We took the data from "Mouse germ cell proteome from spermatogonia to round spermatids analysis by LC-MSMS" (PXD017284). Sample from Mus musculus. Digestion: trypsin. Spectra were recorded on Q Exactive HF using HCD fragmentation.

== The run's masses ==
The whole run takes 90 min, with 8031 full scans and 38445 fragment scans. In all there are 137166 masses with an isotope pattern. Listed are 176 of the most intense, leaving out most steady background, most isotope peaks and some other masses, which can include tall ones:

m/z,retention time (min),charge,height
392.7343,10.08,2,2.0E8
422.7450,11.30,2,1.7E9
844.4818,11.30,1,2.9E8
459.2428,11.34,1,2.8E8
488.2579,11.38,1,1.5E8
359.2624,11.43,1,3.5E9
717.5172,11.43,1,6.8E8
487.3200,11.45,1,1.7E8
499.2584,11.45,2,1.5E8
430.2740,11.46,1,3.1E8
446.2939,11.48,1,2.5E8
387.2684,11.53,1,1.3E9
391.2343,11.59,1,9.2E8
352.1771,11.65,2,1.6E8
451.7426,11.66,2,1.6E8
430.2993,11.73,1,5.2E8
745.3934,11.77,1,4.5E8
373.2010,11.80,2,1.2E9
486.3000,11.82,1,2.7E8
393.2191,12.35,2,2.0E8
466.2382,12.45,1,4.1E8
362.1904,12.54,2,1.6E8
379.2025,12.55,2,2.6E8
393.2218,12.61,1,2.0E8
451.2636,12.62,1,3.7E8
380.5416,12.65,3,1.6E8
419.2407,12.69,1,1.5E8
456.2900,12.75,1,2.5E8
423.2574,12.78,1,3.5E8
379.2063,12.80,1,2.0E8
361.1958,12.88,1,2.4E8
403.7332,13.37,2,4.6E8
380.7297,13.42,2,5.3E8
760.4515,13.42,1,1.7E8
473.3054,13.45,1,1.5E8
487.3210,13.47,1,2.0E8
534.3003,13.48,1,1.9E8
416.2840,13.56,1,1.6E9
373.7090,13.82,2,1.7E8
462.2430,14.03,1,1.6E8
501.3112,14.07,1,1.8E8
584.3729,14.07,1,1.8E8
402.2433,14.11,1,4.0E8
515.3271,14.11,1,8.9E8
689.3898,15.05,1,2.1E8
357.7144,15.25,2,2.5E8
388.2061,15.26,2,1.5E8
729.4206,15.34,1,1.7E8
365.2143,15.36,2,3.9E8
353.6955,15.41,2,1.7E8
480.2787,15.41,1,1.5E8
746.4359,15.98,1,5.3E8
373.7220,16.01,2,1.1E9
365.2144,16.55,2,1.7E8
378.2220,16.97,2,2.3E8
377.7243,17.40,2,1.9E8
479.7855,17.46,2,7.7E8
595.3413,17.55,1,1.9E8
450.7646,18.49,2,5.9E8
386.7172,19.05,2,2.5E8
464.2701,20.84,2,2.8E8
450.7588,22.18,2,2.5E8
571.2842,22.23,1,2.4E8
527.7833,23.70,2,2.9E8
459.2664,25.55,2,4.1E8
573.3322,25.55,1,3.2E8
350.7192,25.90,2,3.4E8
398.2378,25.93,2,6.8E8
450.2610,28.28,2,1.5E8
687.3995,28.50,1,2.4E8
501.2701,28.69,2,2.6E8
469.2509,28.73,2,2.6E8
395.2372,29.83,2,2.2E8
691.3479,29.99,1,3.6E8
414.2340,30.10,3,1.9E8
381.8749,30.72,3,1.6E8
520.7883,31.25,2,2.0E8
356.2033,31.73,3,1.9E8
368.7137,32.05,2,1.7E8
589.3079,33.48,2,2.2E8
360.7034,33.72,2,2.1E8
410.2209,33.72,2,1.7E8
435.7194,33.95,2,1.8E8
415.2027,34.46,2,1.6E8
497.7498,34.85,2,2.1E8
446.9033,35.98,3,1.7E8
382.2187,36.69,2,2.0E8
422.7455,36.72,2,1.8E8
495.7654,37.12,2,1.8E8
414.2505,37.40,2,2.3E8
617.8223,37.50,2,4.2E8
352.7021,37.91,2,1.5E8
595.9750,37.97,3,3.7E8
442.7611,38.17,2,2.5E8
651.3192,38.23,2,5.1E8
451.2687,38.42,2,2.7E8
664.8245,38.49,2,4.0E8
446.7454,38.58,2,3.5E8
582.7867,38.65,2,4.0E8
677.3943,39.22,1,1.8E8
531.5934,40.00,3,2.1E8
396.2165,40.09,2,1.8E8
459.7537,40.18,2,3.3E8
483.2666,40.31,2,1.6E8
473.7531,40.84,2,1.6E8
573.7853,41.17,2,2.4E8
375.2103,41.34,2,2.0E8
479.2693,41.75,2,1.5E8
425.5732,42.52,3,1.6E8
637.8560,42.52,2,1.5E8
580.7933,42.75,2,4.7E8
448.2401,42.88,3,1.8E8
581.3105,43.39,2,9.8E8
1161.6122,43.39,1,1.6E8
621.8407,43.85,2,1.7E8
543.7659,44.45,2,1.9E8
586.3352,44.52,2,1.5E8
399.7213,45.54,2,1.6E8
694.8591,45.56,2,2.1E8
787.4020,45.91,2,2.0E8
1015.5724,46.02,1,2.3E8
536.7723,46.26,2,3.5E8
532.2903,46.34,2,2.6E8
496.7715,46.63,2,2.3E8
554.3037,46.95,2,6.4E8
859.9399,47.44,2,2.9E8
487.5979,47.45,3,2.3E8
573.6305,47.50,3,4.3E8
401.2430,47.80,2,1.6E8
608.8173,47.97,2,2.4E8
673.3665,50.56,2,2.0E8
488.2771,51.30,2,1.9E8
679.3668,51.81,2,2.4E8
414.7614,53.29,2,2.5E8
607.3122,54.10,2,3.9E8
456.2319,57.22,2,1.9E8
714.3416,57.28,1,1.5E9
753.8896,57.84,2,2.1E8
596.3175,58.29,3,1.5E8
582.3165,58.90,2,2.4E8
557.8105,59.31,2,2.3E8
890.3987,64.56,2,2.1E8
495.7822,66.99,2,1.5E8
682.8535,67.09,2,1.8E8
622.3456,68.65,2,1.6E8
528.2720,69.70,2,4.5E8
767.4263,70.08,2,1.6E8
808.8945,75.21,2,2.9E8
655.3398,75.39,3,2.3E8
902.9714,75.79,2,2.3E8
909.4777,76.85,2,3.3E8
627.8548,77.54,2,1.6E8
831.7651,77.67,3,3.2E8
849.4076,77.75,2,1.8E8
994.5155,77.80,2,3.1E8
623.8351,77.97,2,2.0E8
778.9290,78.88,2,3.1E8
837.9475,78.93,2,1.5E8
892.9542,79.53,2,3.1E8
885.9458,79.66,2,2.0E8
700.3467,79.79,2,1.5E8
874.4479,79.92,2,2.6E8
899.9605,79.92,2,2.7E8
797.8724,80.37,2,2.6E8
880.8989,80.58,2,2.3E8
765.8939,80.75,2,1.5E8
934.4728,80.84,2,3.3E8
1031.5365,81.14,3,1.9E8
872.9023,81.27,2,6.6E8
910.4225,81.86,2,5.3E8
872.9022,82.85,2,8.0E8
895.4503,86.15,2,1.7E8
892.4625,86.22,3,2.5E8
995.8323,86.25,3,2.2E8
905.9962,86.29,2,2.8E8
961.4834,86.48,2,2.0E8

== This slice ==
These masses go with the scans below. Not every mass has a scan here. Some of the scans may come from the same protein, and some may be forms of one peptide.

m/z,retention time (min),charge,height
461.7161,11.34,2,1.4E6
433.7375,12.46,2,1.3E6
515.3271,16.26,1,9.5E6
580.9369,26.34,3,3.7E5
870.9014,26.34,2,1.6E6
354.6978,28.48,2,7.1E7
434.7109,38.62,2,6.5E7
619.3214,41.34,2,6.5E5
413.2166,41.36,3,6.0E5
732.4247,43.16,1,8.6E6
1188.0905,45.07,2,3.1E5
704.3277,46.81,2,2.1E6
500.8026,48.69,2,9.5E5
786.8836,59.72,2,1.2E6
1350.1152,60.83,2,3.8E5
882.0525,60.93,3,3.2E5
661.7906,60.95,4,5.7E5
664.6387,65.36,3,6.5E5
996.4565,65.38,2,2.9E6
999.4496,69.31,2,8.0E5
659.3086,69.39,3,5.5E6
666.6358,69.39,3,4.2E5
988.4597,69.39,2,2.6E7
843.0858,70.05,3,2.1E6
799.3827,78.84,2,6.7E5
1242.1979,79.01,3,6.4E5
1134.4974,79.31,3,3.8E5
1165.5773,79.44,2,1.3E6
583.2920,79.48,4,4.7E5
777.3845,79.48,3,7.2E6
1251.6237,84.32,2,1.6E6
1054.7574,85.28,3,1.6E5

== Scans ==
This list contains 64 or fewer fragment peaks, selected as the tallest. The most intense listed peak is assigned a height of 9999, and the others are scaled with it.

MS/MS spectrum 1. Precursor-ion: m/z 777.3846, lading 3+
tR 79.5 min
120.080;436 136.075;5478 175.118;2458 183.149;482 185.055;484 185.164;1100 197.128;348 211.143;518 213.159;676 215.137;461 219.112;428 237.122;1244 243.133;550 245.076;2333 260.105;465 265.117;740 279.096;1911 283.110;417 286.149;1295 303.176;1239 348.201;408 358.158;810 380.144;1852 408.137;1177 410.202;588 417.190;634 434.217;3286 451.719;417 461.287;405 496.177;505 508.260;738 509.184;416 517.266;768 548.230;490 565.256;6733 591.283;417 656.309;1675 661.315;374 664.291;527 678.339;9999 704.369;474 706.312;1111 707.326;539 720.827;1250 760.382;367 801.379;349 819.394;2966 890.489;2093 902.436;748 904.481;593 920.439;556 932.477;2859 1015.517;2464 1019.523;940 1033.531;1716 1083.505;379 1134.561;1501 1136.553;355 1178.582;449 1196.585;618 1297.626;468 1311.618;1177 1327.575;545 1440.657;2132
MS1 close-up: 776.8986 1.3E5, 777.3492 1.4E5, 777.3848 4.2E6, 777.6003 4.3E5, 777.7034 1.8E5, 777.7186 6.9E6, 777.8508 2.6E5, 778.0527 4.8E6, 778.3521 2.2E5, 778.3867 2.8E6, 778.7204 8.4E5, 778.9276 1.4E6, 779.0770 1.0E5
Possible peptides:
1. IPIHNEDITYDELVLMMQR (confident)
From: TFG protein (Tfg, Q9Z1A1)
Annotated peaks: 136.075 [Imm-Y], 175.118 [y1], 183.149 [a2], 185.164 [int LV-CO], 197.128 [int IT-H2O], 211.143 [b2], 213.159 [int LV], 215.137 [int IT], 237.122 [int TY-CO], 243.133 [int EL], 245.076 [int ED], 260.105 [int MQ], 265.117 [int TY], 279.096 [int YD], 286.149 [y2-NH3], 303.176 [y2], 348.201 [int PIH], 358.158 [int EDI], 380.144 [int TYD], 408.137 [int YDE], 410.202 [b7++], 417.190 [y3-NH3], 434.217 [y3], 461.287 [b4], 496.177 [int HNED], 508.260 [b9-H2O++], 509.184 [int TYDE], 517.266 [b9++], 548.230 [y4-NH3], 565.256 [y4], 591.283 [int PIHNE], 656.309 [b11++], 661.315 [y5-NH3], 678.339 [y5], 704.369 [b6], 706.312 [int PIHNED], 720.827 [b12++], 760.382 [y6-NH3], 801.379 [b7-H2O], 819.394 [b7], 890.489 [y7], 904.481 [a8], 932.477 [b8], 1015.517 [b9-H2O], 1019.523 [y8], 1033.531 [b9], 1134.561 [y9], 1178.582 [b10-H2O], 1196.585 [b10], 1297.626 [y10], 1311.618 [b11], 1440.657 [b12]

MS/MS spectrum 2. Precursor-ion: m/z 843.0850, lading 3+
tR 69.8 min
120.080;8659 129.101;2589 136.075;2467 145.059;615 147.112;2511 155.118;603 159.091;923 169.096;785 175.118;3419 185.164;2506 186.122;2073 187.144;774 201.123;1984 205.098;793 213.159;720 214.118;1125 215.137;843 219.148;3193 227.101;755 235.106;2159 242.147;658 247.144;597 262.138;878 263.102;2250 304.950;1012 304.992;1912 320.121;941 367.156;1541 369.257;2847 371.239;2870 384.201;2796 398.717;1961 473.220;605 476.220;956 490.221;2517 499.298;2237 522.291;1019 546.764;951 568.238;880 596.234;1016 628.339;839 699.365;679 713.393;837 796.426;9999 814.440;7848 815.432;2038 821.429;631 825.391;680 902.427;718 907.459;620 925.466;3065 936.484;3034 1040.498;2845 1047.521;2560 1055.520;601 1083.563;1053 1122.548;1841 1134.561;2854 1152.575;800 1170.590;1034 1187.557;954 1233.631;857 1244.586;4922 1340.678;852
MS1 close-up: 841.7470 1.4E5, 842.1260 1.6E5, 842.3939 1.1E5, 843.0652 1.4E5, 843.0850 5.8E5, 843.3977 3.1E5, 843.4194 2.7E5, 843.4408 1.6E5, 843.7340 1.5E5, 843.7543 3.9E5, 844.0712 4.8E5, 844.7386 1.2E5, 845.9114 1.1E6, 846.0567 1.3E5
Possible peptides:
1. VLRPPGGGSN(+0.98)FSLGFDEPAEQPVR (probable)
From: Jupiter microtubule associated homolog 1 (Jpt1, P97825)
Annotated peaks: 120.080 [Imm-F], 145.059 [int GS], 169.096 [int PA], 175.118 [y1], 185.164 [a2], 186.122 [y3++], 201.123 [int SL], 205.098 [int GF], 213.159 [b2], 227.101 [int EP], 235.106 [int FS], 263.102 [int N(+0.98)F], 320.121 [int GFD], 369.257 [b3], 371.239 [y3], 398.717 [y7++], 499.298 [y4], 628.339 [y5], 699.365 [y6], 796.426 [y7], 907.459 [y8-H2O], 925.466 [y8], 936.484 [b10], 1040.498 [y9], 1083.563 [b11], 1152.575 [b12-H2O], 1170.590 [b12], 1187.557 [y10], 1244.586 [y11], 1340.678 [b14]

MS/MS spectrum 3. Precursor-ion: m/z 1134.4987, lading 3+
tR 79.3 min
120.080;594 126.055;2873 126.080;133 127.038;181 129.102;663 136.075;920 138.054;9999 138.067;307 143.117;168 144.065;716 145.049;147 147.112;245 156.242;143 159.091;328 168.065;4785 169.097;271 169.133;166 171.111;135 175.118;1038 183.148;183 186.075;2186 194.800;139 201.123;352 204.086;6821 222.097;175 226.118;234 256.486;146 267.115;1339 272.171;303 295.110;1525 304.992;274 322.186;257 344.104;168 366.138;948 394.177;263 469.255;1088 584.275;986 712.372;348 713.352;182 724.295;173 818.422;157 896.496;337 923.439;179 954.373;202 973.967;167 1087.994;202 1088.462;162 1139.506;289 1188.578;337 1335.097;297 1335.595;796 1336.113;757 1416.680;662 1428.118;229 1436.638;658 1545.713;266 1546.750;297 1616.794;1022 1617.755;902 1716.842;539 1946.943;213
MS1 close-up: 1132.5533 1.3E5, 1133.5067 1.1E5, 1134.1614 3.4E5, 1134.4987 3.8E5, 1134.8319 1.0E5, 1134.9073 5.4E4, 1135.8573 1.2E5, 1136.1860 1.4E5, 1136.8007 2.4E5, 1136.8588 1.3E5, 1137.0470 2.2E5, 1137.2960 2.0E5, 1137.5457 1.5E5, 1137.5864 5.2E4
Possible peptides:
1. MYVTN(+730.26)DTEVAENNYEALKDFFR at M+2 (probable)
From: Lysosomal protective protein (Ctsa, P16675)
Annotated peaks: 120.080 [Imm-F], 136.075 [Imm-Y], 138.054 [oxonium HexNAc fragment], 143.117 [int VA-CO], 144.065 [oxonium HexNAc fragment], 168.065 [oxonium HexNAc-2H2O], 171.111 [int VA], 175.118 [y1], 186.075 [oxonium HexNAc-H2O], 201.123 [int VT], 204.086 [oxonium HexNAc], 267.115 [a2], 295.110 [b2], 322.186 [y2], 366.138 [oxonium HexHexNAc], 394.177 [b3], 469.255 [y3], 584.275 [y4], 712.372 [y5], 724.295 [b6], 896.496 [y7], 954.373 [b8], 1087.994 [y18++], 1335.097 [Y0++], 1335.595 [Y0++ iso1], 1416.680 [y11], 1436.638 [Y1++], 1545.713 [y12]

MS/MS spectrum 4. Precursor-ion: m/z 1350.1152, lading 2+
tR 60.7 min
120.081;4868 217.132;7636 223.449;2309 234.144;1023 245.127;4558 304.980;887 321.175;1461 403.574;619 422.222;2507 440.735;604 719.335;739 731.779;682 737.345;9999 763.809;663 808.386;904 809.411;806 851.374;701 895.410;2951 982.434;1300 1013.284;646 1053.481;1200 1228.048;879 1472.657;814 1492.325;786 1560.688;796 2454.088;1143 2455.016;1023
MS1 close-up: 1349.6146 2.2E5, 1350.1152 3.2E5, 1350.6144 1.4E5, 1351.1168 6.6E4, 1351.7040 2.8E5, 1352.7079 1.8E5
Possible peptides:
1. FPPPQELSQDSFGSQASSAPSMTSSK at M+1 (probable)
From: AT-rich interactive domain-containing protein 1A (Arid1a, A2BH40)
Annotated peaks: 120.081 [Imm-F], 217.132 [a2], 234.144 [y2], 245.127 [b2], 321.175 [y3], 422.222 [y4], 719.335 [y7-H2O], 737.345 [y7], 808.386 [y8], 809.411 [b7], 895.410 [y9], 982.434 [y10], 1053.481 [y11], 1472.657 [y15], 2454.088 [y24]

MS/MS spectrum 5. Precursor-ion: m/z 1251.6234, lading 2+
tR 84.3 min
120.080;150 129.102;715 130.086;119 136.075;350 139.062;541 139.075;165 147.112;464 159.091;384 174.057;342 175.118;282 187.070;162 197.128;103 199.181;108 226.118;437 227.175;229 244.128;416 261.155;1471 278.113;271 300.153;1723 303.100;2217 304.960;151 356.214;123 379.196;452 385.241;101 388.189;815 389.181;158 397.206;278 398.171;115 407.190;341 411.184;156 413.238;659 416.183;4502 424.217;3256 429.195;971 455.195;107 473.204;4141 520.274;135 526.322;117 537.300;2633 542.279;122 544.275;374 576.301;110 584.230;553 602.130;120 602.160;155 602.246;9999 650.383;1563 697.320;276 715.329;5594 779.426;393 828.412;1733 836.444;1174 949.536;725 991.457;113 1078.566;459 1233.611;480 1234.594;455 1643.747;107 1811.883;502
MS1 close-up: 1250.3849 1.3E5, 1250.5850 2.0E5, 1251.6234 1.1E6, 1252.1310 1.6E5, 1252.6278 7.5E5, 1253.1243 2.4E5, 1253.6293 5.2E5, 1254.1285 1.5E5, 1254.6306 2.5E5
Possible peptides:
1. DEYVMLMTWKRAAAGEIIYNK (probable)
From: Adhesion G protein-coupled receptor B2 (Adgrb2, Q8CGM1)
Annotated peaks: 129.102 [y1-H2O], 130.086 [y1-NH3], 136.075 [Imm-Y], 147.112 [y1], 159.091 [Imm-W], 244.128 [y2-NH3], 261.155 [y2], 300.153 [int GEI], 356.214 [int EII], 407.190 [y3-NH3], 413.238 [int GEII], 424.217 [y3], 520.274 [y4-NH3], 537.300 [y4], 650.383 [y5], 779.426 [y6], 836.444 [y7]

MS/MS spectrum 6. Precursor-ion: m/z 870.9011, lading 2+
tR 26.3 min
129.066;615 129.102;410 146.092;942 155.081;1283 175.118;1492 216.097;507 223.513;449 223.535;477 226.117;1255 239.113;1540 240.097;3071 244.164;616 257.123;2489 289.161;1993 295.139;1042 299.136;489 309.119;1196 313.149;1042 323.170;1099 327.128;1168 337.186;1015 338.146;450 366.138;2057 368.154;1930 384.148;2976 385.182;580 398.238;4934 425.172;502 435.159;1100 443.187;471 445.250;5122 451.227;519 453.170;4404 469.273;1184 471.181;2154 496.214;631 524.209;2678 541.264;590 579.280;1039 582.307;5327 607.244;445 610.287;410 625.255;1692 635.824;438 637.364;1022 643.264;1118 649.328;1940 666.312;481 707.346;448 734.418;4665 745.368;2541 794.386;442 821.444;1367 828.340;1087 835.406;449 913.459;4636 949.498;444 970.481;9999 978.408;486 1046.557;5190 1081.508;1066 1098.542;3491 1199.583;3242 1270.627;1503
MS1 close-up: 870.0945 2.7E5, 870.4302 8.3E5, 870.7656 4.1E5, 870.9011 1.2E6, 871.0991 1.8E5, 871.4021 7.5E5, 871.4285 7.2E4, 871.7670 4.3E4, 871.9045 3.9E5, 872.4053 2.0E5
Possible peptides:
1. (-17.03)-QNTGSATQGPAYHGVNR (confident)
From: AT-rich interactive domain-containing protein 1A (Arid1a, A2BH40)
Annotated peaks: 155.081 [int GP], 175.118 [y1], 226.117 [int GPA], 289.161 [y2], 299.136 [a3], 309.119 [b3-H2O], 327.128 [b3], 366.138 [b4-H2O], 384.148 [b4], 443.187 [a5], 445.250 [y4], 453.170 [b5-H2O], 471.181 [b5], 524.209 [b6-H2O], 541.264 [y10-NH3++], 582.307 [y5], 625.255 [b7-H2O], 643.264 [b7], 745.368 [y6], 828.340 [b9], 913.459 [y8], 970.481 [y9], 1081.508 [y10-NH3], 1098.542 [y10], 1199.583 [y11], 1270.627 [y12]
Likely co-fragmented peptide: GGTPPQQQQQQQQQPGASPPAAPGPK (3+, m/z 870.09): 216.097 [b3], 244.164 [y2], 313.149 [b4], 398.238 [y4], 469.273 [y5], 637.364 [y7], 666.312 [b7], 734.418 [y8], 821.444 [y9], 1046.557 [y12]

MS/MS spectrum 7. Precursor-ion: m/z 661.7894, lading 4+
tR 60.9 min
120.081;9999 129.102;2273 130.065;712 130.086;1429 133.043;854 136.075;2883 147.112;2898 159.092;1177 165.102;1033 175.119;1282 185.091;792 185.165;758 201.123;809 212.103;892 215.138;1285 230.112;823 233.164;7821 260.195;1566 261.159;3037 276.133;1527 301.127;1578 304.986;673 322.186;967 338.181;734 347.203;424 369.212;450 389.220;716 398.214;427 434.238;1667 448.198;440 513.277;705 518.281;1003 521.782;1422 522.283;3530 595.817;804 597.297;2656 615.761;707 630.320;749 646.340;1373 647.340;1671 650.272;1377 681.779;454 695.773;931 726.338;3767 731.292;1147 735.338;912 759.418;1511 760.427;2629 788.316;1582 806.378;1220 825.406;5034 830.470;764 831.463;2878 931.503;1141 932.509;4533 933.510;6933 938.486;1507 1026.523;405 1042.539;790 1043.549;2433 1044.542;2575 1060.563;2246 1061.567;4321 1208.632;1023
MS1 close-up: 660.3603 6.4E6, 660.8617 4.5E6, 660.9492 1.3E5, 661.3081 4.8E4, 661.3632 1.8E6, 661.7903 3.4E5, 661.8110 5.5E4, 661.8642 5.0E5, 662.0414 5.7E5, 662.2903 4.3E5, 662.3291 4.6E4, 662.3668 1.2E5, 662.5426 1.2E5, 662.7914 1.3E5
Possible peptides:
1. YHFLHSSDGEGC(+57.02)ANMLVEYSTAR (confident)
From: Golgi to ER traffic protein 4 homolog (Get4, Q9D1H7)
Annotated peaks: 120.081 [Imm-F], 133.043 [Imm-C(cam)], 136.075 [Imm-Y], 165.102 [y3-H2O++], 175.119 [y1], 301.127 [b2], 338.181 [int LHS], 347.203 [y3], 434.238 [y4], 448.198 [b3], 597.297 [y5], 615.761 [b11++], 695.773 [b12++], 726.338 [y6], 731.292 [b13++], 788.316 [b14++], 825.406 [y7], 938.486 [y8]
Likely co-fragmented peptide: LFQTALQEEIK (2+, m/z 660.36): 147.112 [y1], 260.195 [y2], 261.159 [b2], 389.220 [b3], 518.281 [y4], 646.340 [y5], 759.418 [y6], 931.503 [y8]

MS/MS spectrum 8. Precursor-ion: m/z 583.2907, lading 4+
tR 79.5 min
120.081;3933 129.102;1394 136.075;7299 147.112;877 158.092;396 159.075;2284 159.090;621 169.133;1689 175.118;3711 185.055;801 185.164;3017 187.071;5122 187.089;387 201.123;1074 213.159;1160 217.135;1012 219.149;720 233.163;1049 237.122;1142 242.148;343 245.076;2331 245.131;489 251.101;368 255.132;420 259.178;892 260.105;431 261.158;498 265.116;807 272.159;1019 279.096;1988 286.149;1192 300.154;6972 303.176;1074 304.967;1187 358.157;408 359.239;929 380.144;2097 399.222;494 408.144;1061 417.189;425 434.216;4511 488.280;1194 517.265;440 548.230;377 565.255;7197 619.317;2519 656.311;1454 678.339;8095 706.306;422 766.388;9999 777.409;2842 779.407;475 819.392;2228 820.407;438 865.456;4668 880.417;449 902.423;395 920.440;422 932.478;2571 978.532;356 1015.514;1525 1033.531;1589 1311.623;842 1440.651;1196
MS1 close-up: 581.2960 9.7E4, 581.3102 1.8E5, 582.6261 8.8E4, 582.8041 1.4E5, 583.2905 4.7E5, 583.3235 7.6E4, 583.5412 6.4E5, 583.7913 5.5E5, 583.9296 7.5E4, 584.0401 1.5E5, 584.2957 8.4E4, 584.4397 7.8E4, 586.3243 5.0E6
Same neutral mass as scan 1, at another charge and at about the same time. Shared peaks include that scan's b11, b11++, b12, y1, y2, y3, y4 and y5.
Possible peptides:
1. IPIHNEDITYDELVLMMQR (confident)
From: TFG protein (Tfg, Q9Z1A1)
Annotated peaks: 136.075 [Imm-Y], 158.092 [y1-NH3], 175.118 [y1], 185.164 [int LV-CO], 213.159 [int LV], 217.135 [int LM-CO], 237.122 [int TY-CO], 245.076 [int ED], 245.131 [int LM], 251.101 [int YD-CO], 260.105 [int MQ], 265.116 [int TY], 279.096 [int YD], 286.149 [y2-NH3], 303.176 [y2], 358.157 [int EDI], 380.144 [int TYD], 417.189 [y3-NH3], 434.216 [y3], 517.265 [b9++], 548.230 [y4-NH3], 565.255 [y4], 656.311 [b11++], 678.339 [y5], 706.306 [int PIHNED], 777.409 [y6], 819.392 [b7], 932.478 [b8], 1015.514 [b9-H2O], 1033.531 [b9], 1311.623 [b11], 1440.651 [b12]
Likely co-fragmented peptide: DALVFMELAR (2+, m/z 582.80): 187.071 [b2], 300.154 [b3], 359.239 [y3], 399.222 [b4], 488.280 [y4], 619.317 [y5], 766.388 [y6], 865.456 [y7], 978.532 [y8]

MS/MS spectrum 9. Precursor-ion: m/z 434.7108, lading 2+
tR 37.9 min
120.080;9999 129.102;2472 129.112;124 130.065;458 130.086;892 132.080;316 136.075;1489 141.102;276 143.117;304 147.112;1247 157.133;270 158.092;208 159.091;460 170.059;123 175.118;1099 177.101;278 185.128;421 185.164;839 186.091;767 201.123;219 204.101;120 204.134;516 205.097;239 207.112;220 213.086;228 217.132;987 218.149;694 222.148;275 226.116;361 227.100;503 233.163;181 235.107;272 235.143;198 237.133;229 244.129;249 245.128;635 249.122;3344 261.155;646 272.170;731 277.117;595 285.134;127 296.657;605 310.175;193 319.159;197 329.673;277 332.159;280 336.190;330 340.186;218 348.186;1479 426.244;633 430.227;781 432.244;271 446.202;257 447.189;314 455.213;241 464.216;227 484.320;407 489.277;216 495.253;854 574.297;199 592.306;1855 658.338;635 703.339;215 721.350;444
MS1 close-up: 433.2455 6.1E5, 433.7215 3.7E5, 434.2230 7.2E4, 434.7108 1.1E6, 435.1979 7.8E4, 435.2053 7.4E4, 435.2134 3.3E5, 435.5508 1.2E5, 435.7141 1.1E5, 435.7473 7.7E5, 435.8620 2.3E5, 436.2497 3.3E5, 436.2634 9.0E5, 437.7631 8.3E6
Possible peptides:
1. FEPFSNK (probable)
2. FGSFPDAK (unlikely)
The fragments do not clearly separate these candidates.
From: Calreticulin (Calr, P14211)
Annotated peaks, assuming the first: 120.080 [Imm-F], 129.102 [y1-H2O], 130.086 [y1-NH3], 147.112 [y1], 207.112 [int FS-CO], 217.132 [int PF-CO], 227.100 [int EP], 235.107 [int FS], 244.129 [y2-NH3], 245.128 [int PF], 249.122 [a2], 261.155 [y2], 277.117 [b2], 296.657 [y5++], 332.159 [int PFS], 348.186 [y3], 446.202 [int PFSN], 495.253 [y4], 574.297 [y5-H2O], 592.306 [y5], 703.339 [y6-H2O], 721.350 [y6]

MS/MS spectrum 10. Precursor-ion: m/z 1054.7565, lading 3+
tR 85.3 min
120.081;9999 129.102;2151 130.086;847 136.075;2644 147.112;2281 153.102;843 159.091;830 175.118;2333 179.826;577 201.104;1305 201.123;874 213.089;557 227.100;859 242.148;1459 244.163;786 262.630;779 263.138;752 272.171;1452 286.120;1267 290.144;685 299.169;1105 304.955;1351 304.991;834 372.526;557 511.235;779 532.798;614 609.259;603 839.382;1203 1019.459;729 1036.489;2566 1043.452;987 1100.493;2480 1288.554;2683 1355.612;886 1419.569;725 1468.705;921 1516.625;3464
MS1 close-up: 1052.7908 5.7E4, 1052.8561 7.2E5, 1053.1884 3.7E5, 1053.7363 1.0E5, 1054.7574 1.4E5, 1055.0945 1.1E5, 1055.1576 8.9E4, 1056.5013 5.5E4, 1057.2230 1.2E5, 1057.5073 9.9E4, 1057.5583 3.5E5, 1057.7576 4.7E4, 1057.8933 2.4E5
Possible peptides:
1. NGEEGMDIDDTFSSFPMGMGGFTNMNFGR at M+1 (likely)
2. N(+0.98)GEEGMDIDDTFSSFPMGMGGFTNMNFGR (unlikely)
A deamidated peptide is hard to tell from a heavier isotope of the unmodified one.
From: DnaJ homolog subfamily B member 1 (Dnajb1, Q9QYJ3)
Annotated peaks, assuming the first: 120.081 [Imm-F], 175.118 [y1], 286.120 [int PMG], 839.382 [y7], 1043.452 [y19++], 1100.493 [y10], 1288.554 [y12]

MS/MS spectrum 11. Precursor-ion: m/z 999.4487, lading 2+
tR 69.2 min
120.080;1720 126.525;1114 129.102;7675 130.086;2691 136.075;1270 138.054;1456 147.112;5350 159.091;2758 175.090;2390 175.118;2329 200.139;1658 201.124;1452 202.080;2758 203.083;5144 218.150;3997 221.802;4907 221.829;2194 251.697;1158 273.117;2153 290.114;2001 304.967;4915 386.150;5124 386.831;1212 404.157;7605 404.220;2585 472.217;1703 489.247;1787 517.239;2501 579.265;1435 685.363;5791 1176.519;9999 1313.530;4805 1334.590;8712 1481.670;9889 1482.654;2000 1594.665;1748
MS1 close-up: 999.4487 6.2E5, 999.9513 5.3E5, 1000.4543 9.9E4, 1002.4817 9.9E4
Possible peptides:
1. MASNIFGTPEENPPSWAK and a sodium ion in place of a proton (+21.982 Da), position not fixed by the fragments (probable)
From: Jupiter microtubule associated homolog 1 (Jpt1, P97825)
Annotated peaks: 120.080 [Imm-F], 129.102 [y1-H2O], 130.086 [y1-NH3], 147.112 [y1], 159.091 [Imm-W], 175.090 [a2], 200.139 [y2-H2O], 201.124 [y2-NH3], 202.080 [int SN], 203.083 [b2], 218.150 [y2], 273.117 [int ASN], 290.114 [b3], 386.150 [b4-H2O], 404.157 [b4], 489.247 [a5], 517.239 [b5], 685.363 [y6], 1176.519 [y10], 1313.530 [b12], 1334.590 [y12], 1481.670 [y13], 1594.665 [b15]

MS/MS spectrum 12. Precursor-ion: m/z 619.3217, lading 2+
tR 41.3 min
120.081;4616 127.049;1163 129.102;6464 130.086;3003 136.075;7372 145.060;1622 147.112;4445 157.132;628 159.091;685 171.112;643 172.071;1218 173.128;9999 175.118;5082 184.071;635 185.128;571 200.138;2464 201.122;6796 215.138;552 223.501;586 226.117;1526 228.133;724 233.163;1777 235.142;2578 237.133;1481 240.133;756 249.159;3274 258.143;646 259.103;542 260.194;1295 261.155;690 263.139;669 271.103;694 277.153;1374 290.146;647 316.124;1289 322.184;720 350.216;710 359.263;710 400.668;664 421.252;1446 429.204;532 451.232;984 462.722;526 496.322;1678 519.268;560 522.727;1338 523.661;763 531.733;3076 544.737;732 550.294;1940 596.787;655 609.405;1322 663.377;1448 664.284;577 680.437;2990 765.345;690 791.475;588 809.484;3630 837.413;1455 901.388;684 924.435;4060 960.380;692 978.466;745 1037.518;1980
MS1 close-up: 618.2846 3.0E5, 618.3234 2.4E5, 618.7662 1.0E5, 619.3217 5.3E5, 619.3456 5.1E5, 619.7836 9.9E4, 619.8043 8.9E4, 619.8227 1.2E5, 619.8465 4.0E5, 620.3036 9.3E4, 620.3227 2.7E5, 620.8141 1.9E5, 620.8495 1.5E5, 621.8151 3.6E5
Possible peptides:
1. SLISGFDKENK (confident)
From: Centriole and centriolar satellite protein OFD1 (Ofd1, Q80Z25)
Annotated peaks: 120.081 [Imm-F], 129.102 [y1-H2O], 130.086 [y1-NH3], 147.112 [y1], 173.128 [a2], 201.122 [b2], 240.133 [int ISG-H2O], 258.143 [int ISG], 261.155 [y2], 462.722 [y8++], 519.268 [y9++], 837.413 [y7], 924.435 [y8], 1037.518 [y9]
Likely co-fragmented peptide: GSGNLEAIHVIK (2+, m/z 619.34): 145.060 [b2], 260.194 [y2], 316.124 [b4], 359.263 [y3], 429.204 [b5], 496.322 [y4], 609.405 [y5], 809.484 [y7]

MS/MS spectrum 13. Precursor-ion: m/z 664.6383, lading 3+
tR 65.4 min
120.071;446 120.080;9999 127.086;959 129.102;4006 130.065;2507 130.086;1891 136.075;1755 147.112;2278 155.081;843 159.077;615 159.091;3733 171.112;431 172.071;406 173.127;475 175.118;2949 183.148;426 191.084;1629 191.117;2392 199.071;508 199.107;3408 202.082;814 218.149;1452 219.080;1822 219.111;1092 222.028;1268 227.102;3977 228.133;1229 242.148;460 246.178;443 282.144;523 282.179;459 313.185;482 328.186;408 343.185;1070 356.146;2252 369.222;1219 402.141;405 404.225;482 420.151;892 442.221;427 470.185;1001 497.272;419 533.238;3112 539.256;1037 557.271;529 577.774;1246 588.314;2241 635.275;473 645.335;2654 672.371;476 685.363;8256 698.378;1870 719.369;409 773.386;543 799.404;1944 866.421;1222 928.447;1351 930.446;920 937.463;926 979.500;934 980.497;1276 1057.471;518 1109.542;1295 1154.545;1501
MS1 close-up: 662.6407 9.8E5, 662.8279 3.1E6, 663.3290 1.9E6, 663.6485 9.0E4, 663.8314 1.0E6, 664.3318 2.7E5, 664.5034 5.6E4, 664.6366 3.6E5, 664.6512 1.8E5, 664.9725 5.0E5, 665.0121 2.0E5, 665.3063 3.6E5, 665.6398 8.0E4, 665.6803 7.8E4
Relative to scan 11, this peptide measures about 5.99 Da lighter. Recurring here: scan 11's y1, y2 and y6.
Possible peptides:
1. M(+15.99)ASNIFGTPEENPPSWAK (confident)
From: Jupiter microtubule associated homolog 1 (Jpt1, P97825)
Annotated peaks: 120.080 [Imm-F], 129.102 [y1-H2O], 130.086 [y1-NH3], 147.112 [y1], 155.081 [b2-CH4SO], 159.077 [int AS], 159.091 [Imm-W], 171.112 [int TP-CO], 191.084 [a2], 199.107 [int TP], 202.082 [int SN], 218.149 [y2], 219.080 [b2], 227.102 [int PE], 228.133 [int NI], 282.144 [int PPS], 343.185 [y6++], 356.146 [int PEE], 402.141 [b4-H2O], 404.225 [y3], 420.151 [b4], 470.185 [int PEEN], 533.238 [b5], 539.256 [int PPSWA], 577.774 [y10++], 588.314 [y5], 685.363 [y6], 799.404 [y7], 928.447 [y8], 1154.545 [y10]

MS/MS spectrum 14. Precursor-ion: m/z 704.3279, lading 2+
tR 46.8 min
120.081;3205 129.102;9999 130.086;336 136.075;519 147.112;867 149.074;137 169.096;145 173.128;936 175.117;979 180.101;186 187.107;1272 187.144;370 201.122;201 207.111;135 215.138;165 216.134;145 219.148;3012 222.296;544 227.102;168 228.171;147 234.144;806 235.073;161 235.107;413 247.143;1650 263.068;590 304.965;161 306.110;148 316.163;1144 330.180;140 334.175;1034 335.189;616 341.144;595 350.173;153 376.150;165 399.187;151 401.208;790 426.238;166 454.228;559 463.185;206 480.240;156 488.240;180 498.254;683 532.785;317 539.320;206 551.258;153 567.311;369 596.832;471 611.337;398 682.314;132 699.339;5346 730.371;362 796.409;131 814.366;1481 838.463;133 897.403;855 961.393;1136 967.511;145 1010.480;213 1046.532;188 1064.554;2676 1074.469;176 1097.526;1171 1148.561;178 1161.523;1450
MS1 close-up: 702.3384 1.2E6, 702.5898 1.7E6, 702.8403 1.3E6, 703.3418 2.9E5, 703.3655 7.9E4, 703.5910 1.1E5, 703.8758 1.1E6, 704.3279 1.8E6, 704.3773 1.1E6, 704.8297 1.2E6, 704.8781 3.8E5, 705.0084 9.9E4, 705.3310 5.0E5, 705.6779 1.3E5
Possible peptides:
1. VFSLM(+15.99)DPNSPER (confident)
From: Golgi to ER traffic protein 4 homolog (Get4, Q9D1H7)
Annotated peaks: 120.081 [Imm-F], 173.128 [int SL-CO], 175.117 [y1], 201.122 [int SL], 207.111 [int FS-CO], 219.148 [a2], 227.102 [int PE], 235.073 [int M(+15.99)D-CO], 235.107 [int FS], 247.143 [b2], 263.068 [int M(+15.99)D], 316.163 [b3-H2O], 334.175 [b3], 350.173 [y6++], 376.150 [int LM(+15.99)D], 401.208 [y3], 463.185 [int SLM(+15.99)D], 488.240 [y4], 682.314 [y6-NH3], 699.339 [y6], 814.366 [y7], 897.403 [y8-CH4SO], 961.393 [y8], 1010.480 [y9-CH4SO], 1074.469 [y9], 1161.523 [y10]
Likely co-fragmented peptide: DVKPENLLYTSK (2+, m/z 703.88): 147.112 [y1], 234.144 [y2], 335.189 [y3], 498.254 [y4], 611.337 [y5], 838.463 [y7], 967.511 [y8], 1064.554 [y9]

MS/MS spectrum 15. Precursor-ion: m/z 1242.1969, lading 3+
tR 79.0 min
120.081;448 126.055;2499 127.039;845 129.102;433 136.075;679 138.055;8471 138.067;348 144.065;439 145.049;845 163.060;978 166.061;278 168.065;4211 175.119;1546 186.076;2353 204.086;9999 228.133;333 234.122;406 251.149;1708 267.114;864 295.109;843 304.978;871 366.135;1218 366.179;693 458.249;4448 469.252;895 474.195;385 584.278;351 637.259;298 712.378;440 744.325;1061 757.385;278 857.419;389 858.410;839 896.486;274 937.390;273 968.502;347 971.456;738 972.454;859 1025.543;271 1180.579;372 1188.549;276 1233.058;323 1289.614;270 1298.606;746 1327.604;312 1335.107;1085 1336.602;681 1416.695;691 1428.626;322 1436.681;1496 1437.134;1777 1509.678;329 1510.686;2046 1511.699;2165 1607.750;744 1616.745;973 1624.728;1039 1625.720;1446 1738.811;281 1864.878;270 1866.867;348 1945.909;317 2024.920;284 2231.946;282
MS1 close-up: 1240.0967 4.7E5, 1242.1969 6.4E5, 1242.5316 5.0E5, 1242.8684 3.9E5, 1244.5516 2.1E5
Possible peptides:
1. MYVTNDTEVAENNYEALKDFFR carrying about 1054 Da of N-glycan of unsettled composition, taking the precursor as the M+1 isotope peak (probable)
From: Lysosomal protective protein (Ctsa, P16675)
Annotated peaks: 120.081 [Imm-F], 136.075 [Imm-Y], 138.055 [oxonium HexNAc fragment], 144.065 [oxonium HexNAc fragment], 168.065 [oxonium HexNAc-2H2O], 175.119 [y1], 186.076 [oxonium HexNAc-H2O], 204.086 [oxonium HexNAc], 267.114 [a2], 295.109 [b2], 366.135 [oxonium HexHexNAc], 366.179 [a3], 469.252 [y3], 584.278 [y4], 712.378 [y5], 858.410 [y14++], 896.486 [y7], 1025.543 [y8], 1335.107 [Y0++], 1416.695 [y11], 1436.681 [Y1++], 1616.745 [y13], 1945.909 [y16]

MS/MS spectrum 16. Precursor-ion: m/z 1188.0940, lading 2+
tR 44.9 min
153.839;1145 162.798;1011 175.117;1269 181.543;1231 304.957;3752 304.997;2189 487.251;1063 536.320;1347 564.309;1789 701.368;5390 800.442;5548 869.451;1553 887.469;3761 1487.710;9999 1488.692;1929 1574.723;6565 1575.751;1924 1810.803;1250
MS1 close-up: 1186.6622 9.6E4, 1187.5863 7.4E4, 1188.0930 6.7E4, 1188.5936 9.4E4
Possible peptides:
1. ELLAHHVSPPPASSSSEC(+57.02)SLIR at M+1 (possible)
From: General transcription factor IIH subunit 2 (Gtf2h2, Q9JIB4), if the peptide is right
Annotated peaks: 175.117 [y1], 564.309 [b5], 701.368 [b6], 800.442 [b7], 869.451 [b8-H2O], 887.469 [b8], 1487.710 [y14], 1574.723 [y15]

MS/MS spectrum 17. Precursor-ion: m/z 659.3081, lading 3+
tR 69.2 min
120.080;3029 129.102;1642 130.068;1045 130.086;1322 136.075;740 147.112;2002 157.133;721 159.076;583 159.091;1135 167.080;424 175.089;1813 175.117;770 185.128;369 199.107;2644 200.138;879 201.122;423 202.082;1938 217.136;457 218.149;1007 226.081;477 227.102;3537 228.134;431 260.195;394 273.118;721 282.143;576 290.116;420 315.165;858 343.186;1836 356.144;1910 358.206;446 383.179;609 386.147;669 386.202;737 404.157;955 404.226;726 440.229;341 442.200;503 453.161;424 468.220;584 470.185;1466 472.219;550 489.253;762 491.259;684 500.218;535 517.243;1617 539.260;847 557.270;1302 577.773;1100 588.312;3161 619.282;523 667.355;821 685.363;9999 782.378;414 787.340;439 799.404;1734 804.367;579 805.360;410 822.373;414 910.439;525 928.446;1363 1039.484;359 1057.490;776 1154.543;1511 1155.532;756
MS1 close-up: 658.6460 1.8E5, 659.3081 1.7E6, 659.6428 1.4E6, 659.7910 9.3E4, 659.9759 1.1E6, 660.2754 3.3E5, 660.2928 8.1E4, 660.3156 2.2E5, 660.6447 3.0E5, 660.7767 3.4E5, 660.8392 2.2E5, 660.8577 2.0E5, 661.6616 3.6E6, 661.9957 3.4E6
Compared with scan 13, this peptide measures about 15.99 Da lighter. Shared peaks include scan 13's y3, y5, y6, y6++, y7, y8, y10 and y10++. Moved by the same mass: that scan's b4 to 404.157, b5 to 517.243.
Possible peptides:
1. MASNIFGTPEENPPSWAK (confident)
From: Jupiter microtubule associated homolog 1 (Jpt1, P97825)
Annotated peaks: 120.080 [Imm-F], 129.102 [y1-H2O], 130.086 [y1-NH3], 147.112 [y1], 159.076 [int AS], 159.091 [Imm-W], 175.089 [a2], 199.107 [int TP], 200.138 [y2-H2O], 201.122 [y2-NH3], 202.082 [int SN], 218.149 [y2], 227.102 [int PE], 228.134 [int NI], 273.118 [int ASN], 282.143 [int PPS], 290.116 [b3], 315.165 [int SNI], 343.186 [y6++], 356.144 [int PEE], 386.147 [b4-H2O], 386.202 [int ASNI], 404.157 [b4], 404.226 [y3], 468.220 [int PPSW], 470.185 [int PEEN], 491.259 [y4], 500.218 [b5-NH3], 517.243 [b5], 539.260 [int PPSWA], 577.773 [y10++], 588.312 [y5], 667.355 [y6-H2O], 685.363 [y6], 782.378 [y7-NH3], 799.404 [y7], 804.367 [b8-H2O], 805.360 [b8-NH3], 822.373 [b8], 910.439 [y8-H2O], 928.446 [y8], 1039.484 [y9-H2O], 1057.490 [y9], 1154.543 [y10]

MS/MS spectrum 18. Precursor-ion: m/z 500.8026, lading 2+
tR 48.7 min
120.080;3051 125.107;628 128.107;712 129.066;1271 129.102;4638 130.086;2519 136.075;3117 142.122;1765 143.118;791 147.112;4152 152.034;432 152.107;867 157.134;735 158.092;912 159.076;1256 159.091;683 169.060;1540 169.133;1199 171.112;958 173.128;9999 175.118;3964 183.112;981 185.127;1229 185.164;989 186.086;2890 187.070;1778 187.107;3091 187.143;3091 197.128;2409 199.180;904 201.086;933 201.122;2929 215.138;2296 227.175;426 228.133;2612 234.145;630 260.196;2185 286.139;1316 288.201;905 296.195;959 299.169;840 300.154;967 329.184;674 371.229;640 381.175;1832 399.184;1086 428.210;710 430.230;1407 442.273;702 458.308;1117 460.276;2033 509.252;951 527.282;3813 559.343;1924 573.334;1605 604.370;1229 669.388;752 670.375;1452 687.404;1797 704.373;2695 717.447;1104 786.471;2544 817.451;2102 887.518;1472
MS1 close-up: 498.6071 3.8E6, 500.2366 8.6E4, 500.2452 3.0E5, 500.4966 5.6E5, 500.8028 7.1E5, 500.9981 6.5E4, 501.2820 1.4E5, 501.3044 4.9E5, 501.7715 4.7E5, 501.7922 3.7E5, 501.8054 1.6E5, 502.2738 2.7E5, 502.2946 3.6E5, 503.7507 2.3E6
Possible peptides:
1. LTVQVAELK (confident)
From: Centriole and centriolar satellite protein OFD1 (Ofd1, Q80Z25)
Annotated peaks: 129.102 [y1-H2O], 130.086 [y1-NH3], 147.112 [y1], 187.143 [a2], 197.128 [b2-H2O], 215.138 [b2], 260.196 [y2], 296.195 [b3-H2O], 300.154 [int VAE], 329.184 [int TVQ], 371.229 [y3-H2O], 428.210 [int QVAE], 460.276 [y4], 559.343 [y5], 669.388 [y6-H2O], 670.375 [y6-NH3], 687.404 [y6], 786.471 [y7], 887.518 [y8]
Likely co-fragmented peptide: GQIMDAVIR (2+, m/z 501.77): 175.118 [y1], 186.086 [b2], 288.201 [y2], 299.169 [b3], 458.308 [y4], 573.334 [y5], 704.373 [y6]

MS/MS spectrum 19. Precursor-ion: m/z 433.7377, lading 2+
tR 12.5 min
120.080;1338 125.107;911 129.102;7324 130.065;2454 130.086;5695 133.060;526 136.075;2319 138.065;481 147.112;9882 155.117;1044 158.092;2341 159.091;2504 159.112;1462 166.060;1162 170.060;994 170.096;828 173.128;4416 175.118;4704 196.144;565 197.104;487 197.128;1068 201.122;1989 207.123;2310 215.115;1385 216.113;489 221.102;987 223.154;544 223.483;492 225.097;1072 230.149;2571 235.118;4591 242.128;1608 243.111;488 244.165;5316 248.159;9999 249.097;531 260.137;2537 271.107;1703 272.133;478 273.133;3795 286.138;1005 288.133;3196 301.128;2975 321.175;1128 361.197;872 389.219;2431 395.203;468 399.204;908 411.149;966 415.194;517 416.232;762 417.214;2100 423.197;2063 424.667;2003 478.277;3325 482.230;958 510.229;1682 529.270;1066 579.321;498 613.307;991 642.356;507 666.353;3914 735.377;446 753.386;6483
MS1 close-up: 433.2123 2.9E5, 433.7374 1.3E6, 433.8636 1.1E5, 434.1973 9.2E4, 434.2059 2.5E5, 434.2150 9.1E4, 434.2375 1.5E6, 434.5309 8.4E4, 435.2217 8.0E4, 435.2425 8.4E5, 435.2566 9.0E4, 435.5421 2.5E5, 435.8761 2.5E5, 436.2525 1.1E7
Possible peptides:
1. LSSTPHPK (confident)
From: Centriole and centriolar satellite protein OFD1 (Ofd1, Q80Z25)
Annotated peaks: 129.102 [y1-H2O], 130.086 [y1-NH3], 147.112 [y1], 173.128 [a2], 201.122 [b2], 244.165 [y2], 286.138 [int STP], 423.197 [int STPH], 478.277 [y4], 579.321 [y5], 666.353 [y6], 735.377 [y7-H2O], 753.386 [y7]

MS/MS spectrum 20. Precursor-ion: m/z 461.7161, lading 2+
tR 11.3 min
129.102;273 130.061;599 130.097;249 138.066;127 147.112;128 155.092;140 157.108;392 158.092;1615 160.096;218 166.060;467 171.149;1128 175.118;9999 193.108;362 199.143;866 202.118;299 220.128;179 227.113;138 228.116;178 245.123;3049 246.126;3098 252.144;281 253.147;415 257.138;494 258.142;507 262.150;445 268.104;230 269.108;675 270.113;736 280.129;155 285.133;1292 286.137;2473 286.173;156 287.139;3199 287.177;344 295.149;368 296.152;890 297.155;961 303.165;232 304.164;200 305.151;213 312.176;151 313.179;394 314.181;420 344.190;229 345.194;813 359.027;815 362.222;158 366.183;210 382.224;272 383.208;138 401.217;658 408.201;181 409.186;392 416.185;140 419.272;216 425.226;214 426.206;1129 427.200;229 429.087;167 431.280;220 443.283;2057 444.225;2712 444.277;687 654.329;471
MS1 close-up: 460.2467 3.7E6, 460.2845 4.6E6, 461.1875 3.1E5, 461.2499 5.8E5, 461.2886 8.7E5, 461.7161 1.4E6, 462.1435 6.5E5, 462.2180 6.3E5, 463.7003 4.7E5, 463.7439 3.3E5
Possible peptides:
1. HMPGHTSR (likely)
From: General transcription factor IIH subunit 2 (Gtf2h2, Q9JIB4), if the peptide is right
Annotated peaks: 157.108 [y1-H2O], 158.092 [y1-NH3], 175.118 [y1], 245.123 [y2-NH3], 262.150 [y2], 269.108 [b2], 345.194 [y3-H2O], 654.329 [y6]

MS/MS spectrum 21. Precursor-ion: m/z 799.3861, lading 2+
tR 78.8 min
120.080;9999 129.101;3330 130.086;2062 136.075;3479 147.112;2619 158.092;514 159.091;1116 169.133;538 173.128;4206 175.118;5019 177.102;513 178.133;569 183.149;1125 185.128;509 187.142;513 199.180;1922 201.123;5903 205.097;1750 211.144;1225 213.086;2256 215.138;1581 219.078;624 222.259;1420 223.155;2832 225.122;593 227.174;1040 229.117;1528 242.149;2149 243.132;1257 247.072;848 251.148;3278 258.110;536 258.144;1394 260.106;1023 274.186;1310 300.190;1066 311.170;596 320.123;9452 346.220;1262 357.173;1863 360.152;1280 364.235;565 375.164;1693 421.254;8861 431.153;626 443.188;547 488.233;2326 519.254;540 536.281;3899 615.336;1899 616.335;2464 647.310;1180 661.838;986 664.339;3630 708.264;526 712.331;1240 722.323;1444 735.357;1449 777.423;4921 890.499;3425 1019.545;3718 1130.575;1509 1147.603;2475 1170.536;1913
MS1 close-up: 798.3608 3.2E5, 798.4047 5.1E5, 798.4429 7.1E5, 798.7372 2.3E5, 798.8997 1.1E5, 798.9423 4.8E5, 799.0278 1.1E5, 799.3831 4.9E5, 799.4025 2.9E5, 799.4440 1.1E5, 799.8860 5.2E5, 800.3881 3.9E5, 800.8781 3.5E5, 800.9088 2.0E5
Possible peptides:
1. FGDMQEIIQN(+0.98)FVR (confident)
From: Protein NDRG2 (Ndrg2, Q9QYG0)
Annotated peaks: 120.080 [Imm-F], 158.092 [y1-NH3], 175.118 [y1], 177.102 [a2], 199.180 [int II-CO], 205.097 [b2], 215.138 [int EI-CO], 219.078 [int DM-CO], 225.122 [int EI-H2O], 227.174 [int II], 242.149 [int IQ], 243.132 [int EI], 247.072 [int DM], 258.110 [int QE], 260.106 [int MQ], 274.186 [y2], 320.123 [b3], 357.173 [int IQN(+0.98)], 421.254 [y3], 519.254 [y4-NH3], 536.281 [y4], 647.310 [y5-NH3], 664.339 [y5], 708.264 [b6], 777.423 [y6], 890.499 [y7], 1019.545 [y8], 1130.575 [y9-NH3], 1147.603 [y9]

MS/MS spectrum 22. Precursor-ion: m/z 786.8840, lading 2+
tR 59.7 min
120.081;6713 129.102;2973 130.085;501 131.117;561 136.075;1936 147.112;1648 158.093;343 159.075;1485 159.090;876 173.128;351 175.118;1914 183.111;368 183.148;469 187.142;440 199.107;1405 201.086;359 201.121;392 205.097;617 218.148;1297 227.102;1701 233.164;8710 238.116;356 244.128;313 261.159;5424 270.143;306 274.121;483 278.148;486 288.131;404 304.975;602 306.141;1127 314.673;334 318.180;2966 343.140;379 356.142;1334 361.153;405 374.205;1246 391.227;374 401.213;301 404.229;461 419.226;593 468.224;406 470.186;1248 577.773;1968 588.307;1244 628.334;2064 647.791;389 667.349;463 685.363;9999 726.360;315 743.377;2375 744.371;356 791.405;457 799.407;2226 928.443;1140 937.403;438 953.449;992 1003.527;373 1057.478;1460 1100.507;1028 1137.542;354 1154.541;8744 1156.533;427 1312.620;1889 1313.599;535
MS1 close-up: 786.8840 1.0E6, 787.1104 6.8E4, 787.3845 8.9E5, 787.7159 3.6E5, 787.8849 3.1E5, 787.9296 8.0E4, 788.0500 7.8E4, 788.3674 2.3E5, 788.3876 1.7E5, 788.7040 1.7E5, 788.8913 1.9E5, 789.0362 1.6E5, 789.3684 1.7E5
Relative to scan 17, the neutral mass is about 403.15 Da lighter. Recurring here: that scan's y3, y5, y6, y7, y8, y9, y10 and y10++. Shifted by that mass: scan 17's b8 to 419.226 (b4 here).
Possible peptides:
1. IFGTPEENPPSWAK (confident)
From: Jupiter microtubule associated homolog 1 (Jpt1, P97825)
Annotated peaks: 120.081 [Imm-F], 129.102 [y1-H2O], 130.085 [y1-NH3], 147.112 [y1], 159.075 [int GT], 159.090 [Imm-W], 199.107 [int TP], 201.121 [y2-NH3], 205.097 [int FG], 218.148 [y2], 227.102 [int PE], 233.164 [a2], 261.159 [b2], 288.131 [int FGT-H2O], 306.141 [int FGT], 318.180 [b3], 356.142 [int PEE], 401.213 [b4-H2O], 404.229 [y3], 419.226 [b4], 468.224 [int PPSW], 470.186 [int PEEN], 577.773 [y10++], 588.307 [y5], 647.791 [y12-H2O++], 667.349 [y6-H2O], 685.363 [y6], 799.407 [y7], 928.443 [y8], 1057.478 [y9], 1154.541 [y10], 1312.620 [y12]

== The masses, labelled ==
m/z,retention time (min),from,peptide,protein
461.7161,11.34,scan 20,HMPGHTSR (uncertain),"Gtf2h2, if the peptide is right"
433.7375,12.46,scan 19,LSSTPHPK,Ofd1
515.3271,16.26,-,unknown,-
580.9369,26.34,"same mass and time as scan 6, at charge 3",(-17.03)-QNTGSATQGPAYHGVNR,Arid1a
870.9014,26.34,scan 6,(-17.03)-QNTGSATQGPAYHGVNR,Arid1a
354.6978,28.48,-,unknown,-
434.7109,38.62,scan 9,FEPFSNK,Calr
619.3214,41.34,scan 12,SLISGFDKENK,Ofd1
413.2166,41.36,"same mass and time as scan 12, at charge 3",SLISGFDKENK,Ofd1
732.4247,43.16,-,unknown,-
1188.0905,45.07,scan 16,ELLAHHVSPPPASSSSEC(+57.02)SLIR at M+1 (uncertain),"Gtf2h2, if the peptide is right"
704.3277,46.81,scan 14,VFSLM(+15.99)DPNSPER,Get4
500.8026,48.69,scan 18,LTVQVAELK,Ofd1
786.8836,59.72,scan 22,IFGTPEENPPSWAK,Jpt1
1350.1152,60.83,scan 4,FPPPQELSQDSFGSQASSAPSMTSSK at M+1,Arid1a
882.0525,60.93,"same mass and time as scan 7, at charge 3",YHFLHSSDGEGC(+57.02)ANMLVEYSTAR,Get4
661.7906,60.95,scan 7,YHFLHSSDGEGC(+57.02)ANMLVEYSTAR,Get4
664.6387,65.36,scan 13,M(+15.99)ASNIFGTPEENPPSWAK,Jpt1
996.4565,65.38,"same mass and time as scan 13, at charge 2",M(+15.99)ASNIFGTPEENPPSWAK,Jpt1
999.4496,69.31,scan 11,"MASNIFGTPEENPPSWAK, carrying a sodium ion in place of a proton (+21.982 Da) at an undetermined site",Jpt1
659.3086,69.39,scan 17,MASNIFGTPEENPPSWAK,Jpt1
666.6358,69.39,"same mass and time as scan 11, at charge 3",MASNIFGTPEENPPSWAK with a sodium ion in place of a proton (+21.982 Da); the site is not settled,Jpt1
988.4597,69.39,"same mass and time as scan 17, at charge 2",MASNIFGTPEENPPSWAK,Jpt1
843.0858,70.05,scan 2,VLRPPGGGSN(+0.98)FSLGFDEPAEQPVR,Jpt1
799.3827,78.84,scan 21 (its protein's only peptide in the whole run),FGDMQEIIQN(+0.98)FVR,Ndrg2 (rests on one peptide)
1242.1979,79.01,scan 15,"MYVTNDTEVAENNYEALKDFFR plus an N-glycan near 1054 Da; its composition is open, taking the precursor as the M+1 isotope peak",Ctsa
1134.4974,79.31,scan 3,MYVTN(+730.26)DTEVAENNYEALKDFFR at M+2,Ctsa
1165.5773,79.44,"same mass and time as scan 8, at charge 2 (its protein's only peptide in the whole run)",IPIHNEDITYDELVLMMQR,Tfg (rests on one peptide)
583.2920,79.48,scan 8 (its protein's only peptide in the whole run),IPIHNEDITYDELVLMMQR,Tfg (rests on one peptide)
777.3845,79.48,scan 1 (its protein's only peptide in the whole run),IPIHNEDITYDELVLMMQR,Tfg (rests on one peptide)
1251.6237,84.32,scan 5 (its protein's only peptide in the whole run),DEYVMLMTWKRAAAGEIIYNK,Adgrb2 (rests on one peptide)
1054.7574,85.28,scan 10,NGEEGMDIDDTFSSFPMGMGGFTNMNFGR at M+1 (uncertain),Dnajb1

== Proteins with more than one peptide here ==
- Scans 2, 11, 13, 17 and 22: 3 peptides of Jupiter microtubule associated homolog 1 (Jpt1, P97825). These scans cover residues 20-43 and 47-64 of its 154 residues.
- Scans 4 and 6: 2 peptides of AT-rich interactive domain-containing protein 1A (Arid1a, A2BH40). These scans cover residues 598-623 and 1513-1529 of its 2283 residues.
- Scans 7 and 14: 2 peptides of Golgi to ER traffic protein 4 homolog (Get4, Q9D1H7). These scans cover residues 111-122 and 164-186 of its 327 residues.
- Scans 12, 18 and 19: 3 peptides of Centriole and centriolar satellite protein OFD1 (Ofd1, Q80Z25). These scans cover residues 125-135, 535-543 and 736-743 of its 1017 residues.